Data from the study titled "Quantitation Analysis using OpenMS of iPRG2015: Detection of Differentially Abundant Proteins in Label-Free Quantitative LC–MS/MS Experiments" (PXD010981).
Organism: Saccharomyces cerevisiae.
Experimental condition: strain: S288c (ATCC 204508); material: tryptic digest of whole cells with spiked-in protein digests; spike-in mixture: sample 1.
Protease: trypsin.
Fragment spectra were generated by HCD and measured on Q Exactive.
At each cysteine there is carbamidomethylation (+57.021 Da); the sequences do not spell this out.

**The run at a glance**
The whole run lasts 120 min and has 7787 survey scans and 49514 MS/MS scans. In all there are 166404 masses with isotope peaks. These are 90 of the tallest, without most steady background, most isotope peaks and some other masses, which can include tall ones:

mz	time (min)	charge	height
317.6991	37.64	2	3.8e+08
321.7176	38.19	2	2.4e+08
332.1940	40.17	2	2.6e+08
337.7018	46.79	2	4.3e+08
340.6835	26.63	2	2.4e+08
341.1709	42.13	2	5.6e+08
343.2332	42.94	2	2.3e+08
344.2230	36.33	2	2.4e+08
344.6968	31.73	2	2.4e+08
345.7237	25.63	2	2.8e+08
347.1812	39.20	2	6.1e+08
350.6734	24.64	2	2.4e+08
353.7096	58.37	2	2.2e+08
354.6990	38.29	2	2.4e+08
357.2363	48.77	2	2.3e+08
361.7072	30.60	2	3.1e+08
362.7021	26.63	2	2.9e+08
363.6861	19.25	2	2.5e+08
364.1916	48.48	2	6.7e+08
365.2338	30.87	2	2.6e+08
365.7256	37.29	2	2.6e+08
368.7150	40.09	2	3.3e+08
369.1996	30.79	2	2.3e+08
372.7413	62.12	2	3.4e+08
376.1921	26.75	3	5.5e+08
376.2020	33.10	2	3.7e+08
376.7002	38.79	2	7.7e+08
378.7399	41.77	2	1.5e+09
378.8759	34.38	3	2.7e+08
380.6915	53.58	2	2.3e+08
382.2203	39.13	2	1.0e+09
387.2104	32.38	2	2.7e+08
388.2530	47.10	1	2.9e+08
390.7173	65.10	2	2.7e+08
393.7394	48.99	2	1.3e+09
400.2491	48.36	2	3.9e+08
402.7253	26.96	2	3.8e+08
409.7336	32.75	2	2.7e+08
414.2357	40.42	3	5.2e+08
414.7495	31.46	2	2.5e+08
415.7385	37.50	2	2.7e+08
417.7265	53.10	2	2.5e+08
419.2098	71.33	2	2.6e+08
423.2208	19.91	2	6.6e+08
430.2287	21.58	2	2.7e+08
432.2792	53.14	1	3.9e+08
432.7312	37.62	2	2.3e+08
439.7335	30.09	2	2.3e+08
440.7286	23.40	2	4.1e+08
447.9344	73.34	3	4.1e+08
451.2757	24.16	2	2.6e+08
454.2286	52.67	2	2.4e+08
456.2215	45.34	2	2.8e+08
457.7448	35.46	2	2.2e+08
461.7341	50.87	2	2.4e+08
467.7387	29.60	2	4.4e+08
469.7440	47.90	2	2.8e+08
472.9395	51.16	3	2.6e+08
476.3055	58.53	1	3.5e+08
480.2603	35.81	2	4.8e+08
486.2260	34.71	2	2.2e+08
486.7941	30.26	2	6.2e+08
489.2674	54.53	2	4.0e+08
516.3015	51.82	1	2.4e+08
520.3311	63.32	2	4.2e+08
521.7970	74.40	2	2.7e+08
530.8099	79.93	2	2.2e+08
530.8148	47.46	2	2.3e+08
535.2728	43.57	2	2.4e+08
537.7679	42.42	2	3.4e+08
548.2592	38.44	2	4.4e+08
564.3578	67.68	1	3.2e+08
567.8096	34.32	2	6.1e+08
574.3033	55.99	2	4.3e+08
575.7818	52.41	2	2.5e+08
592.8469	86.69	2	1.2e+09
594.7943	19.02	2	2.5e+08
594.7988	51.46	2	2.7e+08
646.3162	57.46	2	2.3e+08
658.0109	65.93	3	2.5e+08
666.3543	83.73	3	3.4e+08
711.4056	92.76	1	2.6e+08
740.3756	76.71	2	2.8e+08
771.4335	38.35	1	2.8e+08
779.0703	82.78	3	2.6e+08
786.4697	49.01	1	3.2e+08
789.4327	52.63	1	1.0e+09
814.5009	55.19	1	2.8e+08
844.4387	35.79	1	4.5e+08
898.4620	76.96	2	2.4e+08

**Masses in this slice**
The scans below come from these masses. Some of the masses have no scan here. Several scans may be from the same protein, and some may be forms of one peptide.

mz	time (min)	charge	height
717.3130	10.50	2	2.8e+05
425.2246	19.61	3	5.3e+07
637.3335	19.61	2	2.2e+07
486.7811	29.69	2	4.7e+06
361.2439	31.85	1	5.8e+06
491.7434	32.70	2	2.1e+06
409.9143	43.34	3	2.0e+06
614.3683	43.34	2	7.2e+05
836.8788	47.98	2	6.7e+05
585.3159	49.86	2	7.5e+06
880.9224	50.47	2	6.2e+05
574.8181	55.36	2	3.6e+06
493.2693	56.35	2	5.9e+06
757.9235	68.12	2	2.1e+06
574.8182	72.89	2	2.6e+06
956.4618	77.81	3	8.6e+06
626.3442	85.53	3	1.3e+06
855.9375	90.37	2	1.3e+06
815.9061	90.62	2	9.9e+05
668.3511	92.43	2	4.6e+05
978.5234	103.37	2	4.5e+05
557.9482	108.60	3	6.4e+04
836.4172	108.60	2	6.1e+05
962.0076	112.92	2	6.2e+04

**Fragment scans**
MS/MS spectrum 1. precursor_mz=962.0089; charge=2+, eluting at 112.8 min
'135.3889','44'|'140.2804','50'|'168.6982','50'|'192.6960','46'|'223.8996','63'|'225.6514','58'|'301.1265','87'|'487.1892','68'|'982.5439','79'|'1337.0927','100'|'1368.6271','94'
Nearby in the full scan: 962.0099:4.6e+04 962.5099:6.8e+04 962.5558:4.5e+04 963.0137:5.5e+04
Candidate: HYPYIPVANVFTNFLK [low]
Protein: Probable thioesterase YBR096W (YBR096W, P38256), if the peptide is right
Labelled peaks: b2+ at 301.13, y8+ at 982.54

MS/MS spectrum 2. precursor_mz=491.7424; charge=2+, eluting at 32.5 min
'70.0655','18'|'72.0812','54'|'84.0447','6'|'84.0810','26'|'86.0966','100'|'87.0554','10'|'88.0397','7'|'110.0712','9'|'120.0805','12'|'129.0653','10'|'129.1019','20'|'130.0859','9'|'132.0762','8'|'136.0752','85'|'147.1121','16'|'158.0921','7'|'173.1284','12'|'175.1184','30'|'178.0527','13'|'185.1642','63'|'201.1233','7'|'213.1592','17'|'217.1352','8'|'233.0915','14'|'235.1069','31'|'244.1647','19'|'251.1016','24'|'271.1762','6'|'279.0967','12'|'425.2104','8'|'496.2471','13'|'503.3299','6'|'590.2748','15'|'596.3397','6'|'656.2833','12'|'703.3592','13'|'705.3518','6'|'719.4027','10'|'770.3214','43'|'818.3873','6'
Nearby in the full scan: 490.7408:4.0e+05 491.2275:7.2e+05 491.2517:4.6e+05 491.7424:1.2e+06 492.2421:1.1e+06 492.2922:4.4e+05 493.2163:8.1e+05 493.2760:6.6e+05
Candidate: VLNCASYR [very high]
Protein: SED5-binding protein 2 (SFB2, P53953)
Labelled peaks: immonium V at 72.08, immonium L/I at 86.10, immonium N at 87.06, immonium Y at 136.08, y1-NH3+ at 158.09, y1+ at 175.12, a2+ at 185.16, b2+ at 213.16, int(SY-H2O) at 233.09, int(SY) at 251.10, y3+ at 425.21, y4+ at 496.25, y5+ at 656.28, y6+ at 770.32

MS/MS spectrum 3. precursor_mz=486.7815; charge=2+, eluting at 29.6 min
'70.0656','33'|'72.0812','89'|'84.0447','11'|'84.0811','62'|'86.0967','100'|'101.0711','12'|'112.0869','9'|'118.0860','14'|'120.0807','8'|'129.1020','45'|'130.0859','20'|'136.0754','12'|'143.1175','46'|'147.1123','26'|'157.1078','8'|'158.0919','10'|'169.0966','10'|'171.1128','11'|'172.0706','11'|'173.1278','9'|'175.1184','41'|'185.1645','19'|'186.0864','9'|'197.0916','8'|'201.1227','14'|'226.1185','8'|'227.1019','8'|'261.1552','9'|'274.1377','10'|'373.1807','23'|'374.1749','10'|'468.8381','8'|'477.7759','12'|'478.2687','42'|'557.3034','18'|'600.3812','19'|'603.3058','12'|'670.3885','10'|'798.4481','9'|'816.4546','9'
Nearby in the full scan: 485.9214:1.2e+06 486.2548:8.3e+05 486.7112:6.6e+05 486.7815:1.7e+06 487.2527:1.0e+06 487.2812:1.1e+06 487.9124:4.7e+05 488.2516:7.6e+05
Candidate: RTDIALQR [very high]
Protein: Deadenylation-dependent mRNA-decapping factor PAT1 (PAT1, P25644)
Labelled peaks: immonium Q-NH3 at 84.04, immonium L/I at 86.10, immonium Q at 101.07, immonium R-NH3 at 112.09, y1-H2O+ at 157.11, y1-NH3+ at 158.09, y1+ at 175.12, b3+ at 373.18, p-H2O++ at 477.78, p-NH3++ at 478.27, b5+ at 557.30, y5+ at 600.38, b6+ at 670.39, b7+ at 798.45, y7+ at 816.45

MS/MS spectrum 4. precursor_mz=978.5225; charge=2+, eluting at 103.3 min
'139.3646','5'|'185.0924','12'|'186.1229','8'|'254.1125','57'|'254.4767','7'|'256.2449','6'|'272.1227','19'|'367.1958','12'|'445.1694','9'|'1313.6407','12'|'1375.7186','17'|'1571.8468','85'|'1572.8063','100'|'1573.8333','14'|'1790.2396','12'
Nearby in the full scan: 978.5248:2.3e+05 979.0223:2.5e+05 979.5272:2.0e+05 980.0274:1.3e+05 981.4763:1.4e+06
Candidate: SPSIPVSSEFANELLPIR [low]
Protein: Vacuolar membrane-associated protein IML1 (IML1, P47170), if the peptide is right
Labelled peaks: b2+ at 185.09, b3-H2O+ at 254.11, b3+ at 272.12, b4-H2O+ at 367.20, y12+ at 1375.72, y14+ at 1571.85

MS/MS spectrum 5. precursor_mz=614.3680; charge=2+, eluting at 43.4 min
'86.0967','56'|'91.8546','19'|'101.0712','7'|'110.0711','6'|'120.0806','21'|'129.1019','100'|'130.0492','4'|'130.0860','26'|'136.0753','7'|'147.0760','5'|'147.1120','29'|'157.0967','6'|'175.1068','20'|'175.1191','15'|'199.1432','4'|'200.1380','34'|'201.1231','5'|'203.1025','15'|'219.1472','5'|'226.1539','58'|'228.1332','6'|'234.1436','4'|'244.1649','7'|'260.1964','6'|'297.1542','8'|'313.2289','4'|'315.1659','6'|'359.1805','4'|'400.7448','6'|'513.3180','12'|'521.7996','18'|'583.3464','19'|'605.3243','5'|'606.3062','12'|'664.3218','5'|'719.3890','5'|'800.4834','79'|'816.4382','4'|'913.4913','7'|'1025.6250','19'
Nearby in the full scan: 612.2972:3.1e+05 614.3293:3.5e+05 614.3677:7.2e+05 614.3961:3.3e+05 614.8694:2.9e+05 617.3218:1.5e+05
Candidate: TTPKPTLTQLK [high]
Protein: Deadenylation-dependent mRNA-decapping factor PAT1 (PAT1, P25644)
Labelled peaks: immonium L/I at 86.10, immonium Q at 101.07, y1-H2O+ at 129.10, y1-NH3+ at 130.09, y1+ at 147.11, a2+ at 175.11, b2+ at 203.10, y2+ at 260.20, y7++ at 400.74, y9++ at 513.32, y7+ at 800.48, y9+ at 1025.63

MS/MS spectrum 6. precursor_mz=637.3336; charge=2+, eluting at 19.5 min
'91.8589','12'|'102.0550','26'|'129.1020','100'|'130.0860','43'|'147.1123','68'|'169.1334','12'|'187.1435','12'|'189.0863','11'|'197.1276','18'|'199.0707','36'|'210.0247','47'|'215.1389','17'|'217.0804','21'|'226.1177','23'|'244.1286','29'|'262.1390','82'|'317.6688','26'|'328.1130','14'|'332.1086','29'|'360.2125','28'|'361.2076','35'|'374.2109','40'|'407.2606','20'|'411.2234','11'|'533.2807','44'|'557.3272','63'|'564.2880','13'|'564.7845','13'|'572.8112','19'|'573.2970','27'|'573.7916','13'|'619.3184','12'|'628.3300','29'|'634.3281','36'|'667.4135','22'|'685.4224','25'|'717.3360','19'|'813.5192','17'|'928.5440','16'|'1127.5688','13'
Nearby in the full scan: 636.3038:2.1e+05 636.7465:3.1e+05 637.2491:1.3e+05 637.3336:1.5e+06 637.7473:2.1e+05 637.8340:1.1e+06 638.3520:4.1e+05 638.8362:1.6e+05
Candidate: (+42.01)-SSEDKKPVVDK [very high]
Protein: Ran-specific GTPase-activating protein 1 (YRB1, P41920)
Labelled peaks: a1+ at 102.06, y1-H2O+ at 129.10, y1-NH3+ at 130.09, y1+ at 147.11, int(PV-CO) at 169.13, a2+ at 189.09, int(PV) at 197.13, b2-H2O+ at 199.07, b2+ at 217.08, y2-H2O+ at 244.13, y2+ at 262.14, b3-H2O+ at 328.11, int(SED) at 332.11, y3+ at 361.21, y7++ at 407.26, int(PVVD) at 411.22, y5+ at 557.33, b10++ at 564.29, b10++ isotope at 564.78, y10++ at 572.81, p-H2O++ at 628.33, y6-H2O+ at 667.41, y6+ at 685.42, b6+ at 717.34, y7+ at 813.52, y8+ at 928.54, b10+ at 1127.57

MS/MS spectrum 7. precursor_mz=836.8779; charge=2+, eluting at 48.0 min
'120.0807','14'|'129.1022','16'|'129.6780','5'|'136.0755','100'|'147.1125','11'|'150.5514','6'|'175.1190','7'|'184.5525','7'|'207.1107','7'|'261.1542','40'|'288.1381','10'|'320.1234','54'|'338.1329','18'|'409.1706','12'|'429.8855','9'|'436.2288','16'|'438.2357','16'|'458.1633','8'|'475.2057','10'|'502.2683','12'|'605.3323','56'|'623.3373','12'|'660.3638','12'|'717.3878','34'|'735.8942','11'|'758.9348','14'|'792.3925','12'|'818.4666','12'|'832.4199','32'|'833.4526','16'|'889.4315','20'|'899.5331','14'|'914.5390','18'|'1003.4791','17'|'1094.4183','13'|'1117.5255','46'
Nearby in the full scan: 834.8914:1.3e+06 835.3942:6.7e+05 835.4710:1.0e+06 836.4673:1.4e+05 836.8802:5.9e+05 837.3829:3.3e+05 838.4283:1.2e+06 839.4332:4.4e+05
Candidate: SSYAFNNGN(+0.98)GATNLNK [very high]
Protein: Deadenylation-dependent mRNA-decapping factor PAT1 (PAT1, P25644)
Labelled peaks: immonium F at 120.08, y1-H2O+ at 129.10, immonium Y at 136.08, y1+ at 147.11, y2+ at 261.15, b3-H2O+ at 320.12, b3+ at 338.13, b4+ at 409.17, y6+ at 660.36, y7+ at 717.39, y8+ at 832.42, y9+ at 889.43, y10+ at 1003.48, y11+ at 1117.53

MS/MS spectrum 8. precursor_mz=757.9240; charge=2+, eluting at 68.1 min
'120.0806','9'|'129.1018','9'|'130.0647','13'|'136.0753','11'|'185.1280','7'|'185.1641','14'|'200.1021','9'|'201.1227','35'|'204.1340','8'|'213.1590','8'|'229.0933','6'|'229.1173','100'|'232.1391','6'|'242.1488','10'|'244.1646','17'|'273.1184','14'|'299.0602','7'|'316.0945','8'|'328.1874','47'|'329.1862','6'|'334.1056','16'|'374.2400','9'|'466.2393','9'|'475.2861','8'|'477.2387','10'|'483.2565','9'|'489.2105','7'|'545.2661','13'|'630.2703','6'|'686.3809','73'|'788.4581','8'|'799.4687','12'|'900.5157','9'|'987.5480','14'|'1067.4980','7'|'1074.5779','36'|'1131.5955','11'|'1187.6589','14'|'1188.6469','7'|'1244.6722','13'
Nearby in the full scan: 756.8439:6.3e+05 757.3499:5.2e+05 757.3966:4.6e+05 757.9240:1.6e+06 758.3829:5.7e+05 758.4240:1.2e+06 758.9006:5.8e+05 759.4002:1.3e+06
Candidate: VEVISSTLPNTGIGK [very high]
Protein: SED5-binding protein 2 (SFB2, P53953)
Labelled peaks: y1-H2O+ at 129.10, int(VI-CO) at 185.16, a2+ at 201.12, y2+ at 204.13, int(VI) at 213.16, b2+ at 229.12, int(NTG) at 273.12, b3+ at 328.19, y4+ at 374.24, y5+ at 475.29, int(PNTGI) at 483.26, y7+ at 686.38, y8+ at 799.47, y9+ at 900.52, y10+ at 987.55, y11+ at 1074.58, y12+ at 1187.66

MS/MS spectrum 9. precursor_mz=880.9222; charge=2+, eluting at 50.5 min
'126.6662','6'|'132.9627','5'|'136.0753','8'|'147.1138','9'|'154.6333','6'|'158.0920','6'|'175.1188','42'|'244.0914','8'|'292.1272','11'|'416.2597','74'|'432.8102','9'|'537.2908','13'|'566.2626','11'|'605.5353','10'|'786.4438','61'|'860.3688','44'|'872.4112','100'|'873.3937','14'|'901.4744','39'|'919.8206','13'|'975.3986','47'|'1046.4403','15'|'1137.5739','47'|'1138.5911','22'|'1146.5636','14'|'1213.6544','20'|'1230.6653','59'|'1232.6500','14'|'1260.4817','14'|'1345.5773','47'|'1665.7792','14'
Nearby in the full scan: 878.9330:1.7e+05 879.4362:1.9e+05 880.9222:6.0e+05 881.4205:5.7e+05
Candidate: RGATTEEDDALADQLR [high]
Protein: Anthranilate synthase component 1 (TRP2, P00899)
Labelled peaks: y1-NH3+ at 158.09, y1+ at 175.12, int(DQ) at 244.09, y3+ at 416.26, y7+ at 786.44, b8+ at 860.37, p-NH3++ at 872.41, y8+ at 901.47, b9+ at 975.40, b10+ at 1046.44, b13+ at 1345.58

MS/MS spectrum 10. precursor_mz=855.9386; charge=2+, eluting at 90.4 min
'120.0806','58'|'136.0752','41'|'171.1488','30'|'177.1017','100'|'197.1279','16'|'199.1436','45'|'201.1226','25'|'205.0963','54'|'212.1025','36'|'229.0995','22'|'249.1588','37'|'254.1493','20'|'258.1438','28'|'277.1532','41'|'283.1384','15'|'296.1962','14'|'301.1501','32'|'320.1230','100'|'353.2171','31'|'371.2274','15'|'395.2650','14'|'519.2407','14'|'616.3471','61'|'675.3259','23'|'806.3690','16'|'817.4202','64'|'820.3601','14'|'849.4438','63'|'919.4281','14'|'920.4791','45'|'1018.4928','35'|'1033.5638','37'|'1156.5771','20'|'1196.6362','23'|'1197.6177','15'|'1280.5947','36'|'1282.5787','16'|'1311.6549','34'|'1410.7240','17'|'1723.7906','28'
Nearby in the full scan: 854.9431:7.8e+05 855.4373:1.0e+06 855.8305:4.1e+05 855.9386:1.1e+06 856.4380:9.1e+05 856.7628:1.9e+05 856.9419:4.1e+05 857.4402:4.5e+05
Candidate: NSVVDYLAPVEYSVR [high]
Protein: SED5-binding protein 2 (SFB2, P53953)
Labelled peaks: immonium Y at 136.08, b3-H2O+ at 283.14, b3+ at 301.15, y7+ at 849.44, y8+ at 920.48, y9+ at 1033.56, y10+ at 1196.64, y11+ at 1311.65, y12+ at 1410.72

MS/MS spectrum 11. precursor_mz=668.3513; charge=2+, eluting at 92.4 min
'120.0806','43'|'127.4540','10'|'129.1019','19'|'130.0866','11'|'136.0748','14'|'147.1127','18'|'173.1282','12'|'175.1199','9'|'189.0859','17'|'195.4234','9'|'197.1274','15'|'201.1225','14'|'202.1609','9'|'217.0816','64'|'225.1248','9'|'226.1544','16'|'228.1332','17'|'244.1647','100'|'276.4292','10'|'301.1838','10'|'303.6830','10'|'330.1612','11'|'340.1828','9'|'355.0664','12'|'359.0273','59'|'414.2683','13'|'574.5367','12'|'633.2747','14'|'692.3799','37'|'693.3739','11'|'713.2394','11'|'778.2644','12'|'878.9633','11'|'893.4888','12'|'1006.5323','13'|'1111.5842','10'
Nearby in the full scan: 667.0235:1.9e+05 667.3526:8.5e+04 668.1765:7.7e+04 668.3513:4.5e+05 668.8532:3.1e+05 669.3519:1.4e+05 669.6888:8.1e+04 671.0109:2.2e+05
Candidate: TDINSLMFGLPK [very high]
Protein: Uncharacterized protein YJL016W (YJL016W, P47072)
Labelled peaks: immonium F at 120.08, y1-H2O+ at 129.10, y1-NH3+ at 130.09, y1+ at 147.11, int(SL-CO) at 173.13, a2+ at 189.09, int(SL) at 201.12, b2+ at 217.08, y2-H2O+ at 226.15, int(IN) at 228.13, y2+ at 244.16, b3+ at 330.16, y4+ at 414.27, y6+ at 692.38, y9+ at 1006.53

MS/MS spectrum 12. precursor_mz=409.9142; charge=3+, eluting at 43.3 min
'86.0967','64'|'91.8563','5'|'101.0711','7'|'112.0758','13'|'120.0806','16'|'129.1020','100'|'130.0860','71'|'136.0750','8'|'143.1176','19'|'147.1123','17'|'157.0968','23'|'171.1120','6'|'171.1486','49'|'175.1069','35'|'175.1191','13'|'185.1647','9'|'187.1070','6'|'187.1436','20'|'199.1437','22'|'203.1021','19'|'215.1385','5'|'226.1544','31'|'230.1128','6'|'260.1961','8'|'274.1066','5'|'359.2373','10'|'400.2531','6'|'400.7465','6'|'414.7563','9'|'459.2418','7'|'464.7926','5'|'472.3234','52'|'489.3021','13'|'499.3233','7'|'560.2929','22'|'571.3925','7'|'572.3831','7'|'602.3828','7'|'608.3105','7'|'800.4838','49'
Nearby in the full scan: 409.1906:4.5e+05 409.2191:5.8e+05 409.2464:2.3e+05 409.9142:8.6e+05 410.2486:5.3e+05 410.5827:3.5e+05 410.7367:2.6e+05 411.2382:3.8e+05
Same neutral mass as scan 5, at another charge and at about the same time. Recurring here: scan 5's b2+, y1+, y2+, y7+ and y7++.
Candidate: TTPKPTLTQLK [very high]
Protein: Deadenylation-dependent mRNA-decapping factor PAT1 (PAT1, P25644)
Labelled peaks: immonium L/I at 86.10, immonium Q at 101.07, y1-H2O+ at 129.10, y1-NH3+ at 130.09, y1+ at 147.11, a2+ at 175.11, b2+ at 203.10, y2+ at 260.20, y7++ at 400.75, y8++ at 464.79, y4+ at 489.30, y5+ at 602.38, y7+ at 800.48

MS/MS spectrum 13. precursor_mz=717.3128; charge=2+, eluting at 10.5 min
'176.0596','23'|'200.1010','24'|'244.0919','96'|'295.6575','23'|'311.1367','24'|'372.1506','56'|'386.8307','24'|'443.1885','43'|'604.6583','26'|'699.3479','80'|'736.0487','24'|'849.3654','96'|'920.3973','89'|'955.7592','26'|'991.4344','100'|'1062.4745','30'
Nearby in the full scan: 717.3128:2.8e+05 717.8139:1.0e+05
Candidate: DQQAAAGNSSQDNK [high]
Protein: Deadenylation-dependent mRNA-decapping factor PAT1 (PAT1, P25644)
Labelled peaks: int(QA) at 200.10, b2+ at 244.09, b3+ at 372.15, b4+ at 443.19, y8+ at 849.37, y9+ at 920.40, y10+ at 991.43, y11+ at 1062.47

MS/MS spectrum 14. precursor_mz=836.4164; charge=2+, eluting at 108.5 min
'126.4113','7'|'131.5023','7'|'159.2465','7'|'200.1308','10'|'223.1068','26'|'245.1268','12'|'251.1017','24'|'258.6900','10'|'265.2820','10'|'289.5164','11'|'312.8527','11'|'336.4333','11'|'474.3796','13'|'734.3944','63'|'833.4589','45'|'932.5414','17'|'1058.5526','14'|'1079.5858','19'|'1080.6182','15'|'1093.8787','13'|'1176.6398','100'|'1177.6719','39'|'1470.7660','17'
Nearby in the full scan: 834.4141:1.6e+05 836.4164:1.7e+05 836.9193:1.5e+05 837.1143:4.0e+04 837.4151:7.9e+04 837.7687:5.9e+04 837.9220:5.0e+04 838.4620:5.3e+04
Candidate: SYMNPFVVFINQGR [high]
Protein: SED5-binding protein 2 (SFB2, P53953)
Labelled peaks: a2+ at 223.11, int(PF) at 245.13, b2+ at 251.10, y6+ at 734.39, y7+ at 833.46, y8+ at 932.54, y9+ at 1079.59, y10+ at 1176.64

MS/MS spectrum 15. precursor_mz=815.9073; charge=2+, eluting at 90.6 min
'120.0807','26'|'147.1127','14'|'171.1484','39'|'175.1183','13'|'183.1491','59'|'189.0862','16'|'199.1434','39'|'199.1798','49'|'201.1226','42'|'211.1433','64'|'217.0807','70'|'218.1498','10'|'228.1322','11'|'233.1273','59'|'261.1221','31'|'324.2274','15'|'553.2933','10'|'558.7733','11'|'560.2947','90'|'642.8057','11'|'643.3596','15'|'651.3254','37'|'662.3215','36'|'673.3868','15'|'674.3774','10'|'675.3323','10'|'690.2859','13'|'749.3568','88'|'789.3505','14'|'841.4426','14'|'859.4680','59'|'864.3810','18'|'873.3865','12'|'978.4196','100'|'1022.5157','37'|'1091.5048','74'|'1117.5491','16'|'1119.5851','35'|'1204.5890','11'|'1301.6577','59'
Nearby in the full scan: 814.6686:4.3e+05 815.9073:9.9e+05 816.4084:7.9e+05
Candidate: SELPLLNDSPFNER [very high]
Protein: SED5-binding protein 2 (SFB2, P53953)
Labelled peaks: immonium F at 120.08, y1+ at 175.12, int(LP-CO) at 183.15, a2+ at 189.09, int(LP) at 211.14, b2+ at 217.08, int(LN) at 228.13, int(LPL) at 324.23, int(PLLND) at 553.29, y11-NH3++ at 642.81, y11++ at 651.33, y5+ at 662.32, y6+ at 749.36, y7+ at 864.38, y8+ at 978.42, y9+ at 1091.50, y10+ at 1204.59

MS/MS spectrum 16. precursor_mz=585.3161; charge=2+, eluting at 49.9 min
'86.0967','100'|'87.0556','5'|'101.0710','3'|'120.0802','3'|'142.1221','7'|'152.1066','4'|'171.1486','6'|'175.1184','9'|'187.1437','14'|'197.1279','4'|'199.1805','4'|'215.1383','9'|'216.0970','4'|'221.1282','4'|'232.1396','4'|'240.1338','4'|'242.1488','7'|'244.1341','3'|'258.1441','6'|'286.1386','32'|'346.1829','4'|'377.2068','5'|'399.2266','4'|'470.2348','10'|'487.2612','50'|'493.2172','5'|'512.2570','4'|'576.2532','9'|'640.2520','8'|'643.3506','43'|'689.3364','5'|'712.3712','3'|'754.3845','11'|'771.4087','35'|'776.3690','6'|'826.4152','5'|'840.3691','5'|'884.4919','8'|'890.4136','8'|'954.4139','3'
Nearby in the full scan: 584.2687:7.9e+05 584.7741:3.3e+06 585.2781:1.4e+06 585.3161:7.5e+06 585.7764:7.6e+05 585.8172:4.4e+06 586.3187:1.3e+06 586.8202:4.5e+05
Candidate: GDIIQGVPSQR [very high]
Protein: Anthranilate synthase component 1 (TRP2, P00899)
Labelled peaks: immonium L/I at 86.10, immonium Q at 101.07, y1+ at 175.12, int(VP) at 197.13, int(SQ) at 216.10, int(IQ) at 242.15, a3+ at 258.14, b3+ at 286.14, y7-H2O++ at 377.21, b4+ at 399.23, y4-NH3+ at 470.23, y4+ at 487.26, y6+ at 643.35, y7-NH3+ at 754.38, y7+ at 771.41, y8+ at 884.49

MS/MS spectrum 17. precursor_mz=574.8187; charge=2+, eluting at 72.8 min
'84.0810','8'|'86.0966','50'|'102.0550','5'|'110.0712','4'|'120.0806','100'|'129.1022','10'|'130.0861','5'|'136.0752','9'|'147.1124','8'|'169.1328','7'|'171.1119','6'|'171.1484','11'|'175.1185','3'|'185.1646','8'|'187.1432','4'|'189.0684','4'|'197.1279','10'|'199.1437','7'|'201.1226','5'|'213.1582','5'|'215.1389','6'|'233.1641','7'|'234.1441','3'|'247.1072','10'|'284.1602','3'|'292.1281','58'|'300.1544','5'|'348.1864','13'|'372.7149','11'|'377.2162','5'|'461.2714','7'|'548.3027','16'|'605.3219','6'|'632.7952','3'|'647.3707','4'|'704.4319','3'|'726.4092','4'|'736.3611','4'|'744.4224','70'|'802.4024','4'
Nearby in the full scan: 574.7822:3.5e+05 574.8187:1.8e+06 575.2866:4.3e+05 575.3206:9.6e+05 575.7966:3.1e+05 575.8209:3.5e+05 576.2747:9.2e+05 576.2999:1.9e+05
Candidate: SGFIPVSIGGSK [very high]
Protein: Phosphomevalonate kinase (ERG8, P24521)
Labelled peaks: immonium K-NH3 at 84.08, immonium L/I at 86.10, immonium F at 120.08, y1-H2O+ at 129.10, y1-NH3+ at 130.09, y1+ at 147.11, int(PV-CO) at 169.13, int(IG) at 171.11, int(PV) at 197.13, int(SI) at 201.12, y2+ at 234.14, int(PVS) at 284.16, b3+ at 292.13, y4+ at 348.19, y8++ at 372.71, y5+ at 461.27, y6+ at 548.30, y7+ at 647.37, y8-H2O+ at 726.41, y8+ at 744.42

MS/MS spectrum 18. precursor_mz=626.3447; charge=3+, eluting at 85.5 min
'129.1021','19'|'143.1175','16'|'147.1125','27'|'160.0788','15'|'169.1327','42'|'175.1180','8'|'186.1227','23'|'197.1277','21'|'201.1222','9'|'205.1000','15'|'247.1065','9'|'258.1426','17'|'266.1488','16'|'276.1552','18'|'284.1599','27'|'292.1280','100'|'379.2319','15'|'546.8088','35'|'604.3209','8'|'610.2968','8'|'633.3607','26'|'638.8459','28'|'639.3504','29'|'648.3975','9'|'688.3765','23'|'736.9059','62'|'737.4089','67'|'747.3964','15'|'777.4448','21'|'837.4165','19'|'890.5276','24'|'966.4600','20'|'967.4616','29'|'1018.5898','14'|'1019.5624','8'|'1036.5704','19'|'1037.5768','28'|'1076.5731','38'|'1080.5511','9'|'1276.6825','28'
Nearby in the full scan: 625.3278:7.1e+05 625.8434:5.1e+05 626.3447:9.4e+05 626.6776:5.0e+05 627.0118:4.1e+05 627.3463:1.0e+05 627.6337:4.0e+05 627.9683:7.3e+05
Against scan 17, this peptide measures about 728.39 Da heavier. The peaks in common include scan 17's b3+ and y1+. Shifted by that mass, divided by the ion's charge: that scan's y4+ to 1076.57 (y10+ here), y6+ to 1276.68 (y12+ here), y8++ to 736.91 (y14++ here).
Candidate: SGFIPVSIGGSKNPFIEK [very high]
Protein: Phosphomevalonate kinase (ERG8, P24521)
Labelled peaks: y1-H2O+ at 129.10, y1+ at 147.11, int(PV-CO) at 169.13, int(PV) at 197.13, int(SI) at 201.12, y2-H2O+ at 258.14, int(PVS-H2O) at 266.15, y2+ at 276.16, int(PVS) at 284.16, b3+ at 292.13, y5+ at 633.36, y12++ at 638.85, y12++ isotope at 639.35, y14++ at 736.91, y14++ isotope at 737.41, y6+ at 747.40, y9+ at 1019.56, y10+ at 1076.57, y12+ at 1276.68

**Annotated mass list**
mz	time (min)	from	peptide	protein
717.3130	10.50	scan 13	DQQAAAGNSSQDNK	PAT1
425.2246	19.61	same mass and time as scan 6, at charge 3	(+42.01)-SSEDKKPVVDK	YRB1
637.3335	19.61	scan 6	(+42.01)-SSEDKKPVVDK	YRB1
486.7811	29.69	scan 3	RTDIALQR	PAT1
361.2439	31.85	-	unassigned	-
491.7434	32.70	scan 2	VLNCASYR	SFB2
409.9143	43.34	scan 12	TTPKPTLTQLK	PAT1
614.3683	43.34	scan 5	TTPKPTLTQLK	PAT1
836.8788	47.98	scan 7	SSYAFNNGN(+0.98)GATNLNK	PAT1
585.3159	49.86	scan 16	GDIIQGVPSQR	TRP2
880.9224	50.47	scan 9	RGATTEEDDALADQLR	TRP2
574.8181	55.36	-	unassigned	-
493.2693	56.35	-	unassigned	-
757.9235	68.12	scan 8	VEVISSTLPNTGIGK	SFB2
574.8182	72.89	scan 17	SGFIPVSIGGSK	ERG8
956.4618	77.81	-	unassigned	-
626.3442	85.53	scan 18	SGFIPVSIGGSKNPFIEK	ERG8
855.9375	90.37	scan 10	NSVVDYLAPVEYSVR	SFB2
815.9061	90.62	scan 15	SELPLLNDSPFNER	SFB2
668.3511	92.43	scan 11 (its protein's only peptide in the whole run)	TDINSLMFGLPK	YJL016W (rests on one peptide)
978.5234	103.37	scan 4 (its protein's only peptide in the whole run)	SPSIPVSSEFANELLPIR (uncertain)	IML1, if the peptide is right (rests on one peptide)
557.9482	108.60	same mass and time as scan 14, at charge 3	SYMNPFVVFINQGR	SFB2
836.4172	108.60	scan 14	SYMNPFVVFINQGR	SFB2
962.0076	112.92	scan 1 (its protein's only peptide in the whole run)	HYPYIPVANVFTNFLK (uncertain)	YBR096W, if the peptide is right (rests on one peptide)

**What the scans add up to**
- Scans 2, 8, 10, 14 and 15: 5 peptides of SED5-binding protein 2 (SFB2, P53953). These scans cover residues 169-182, 218-232, 398-412, 788-801 and 857-864 of its 876 residues.
- Scans 3, 5, 7, 12 and 13: 4 peptides of Deadenylation-dependent mRNA-decapping factor PAT1 (PAT1, P25644). These scans cover residues 345-352, 373-386, 456-471 and 572-582 of its 796 residues.
- Scans 9 and 16: 2 peptides of Anthranilate synthase component 1 (TRP2, P00899). These scans cover residues 247-257 and 320-335 of its 507 residues.
- Scans 17 and 18: 2 peptides of Phosphomevalonate kinase (ERG8, P24521). These scans cover residues 75-92 of its 451 residues.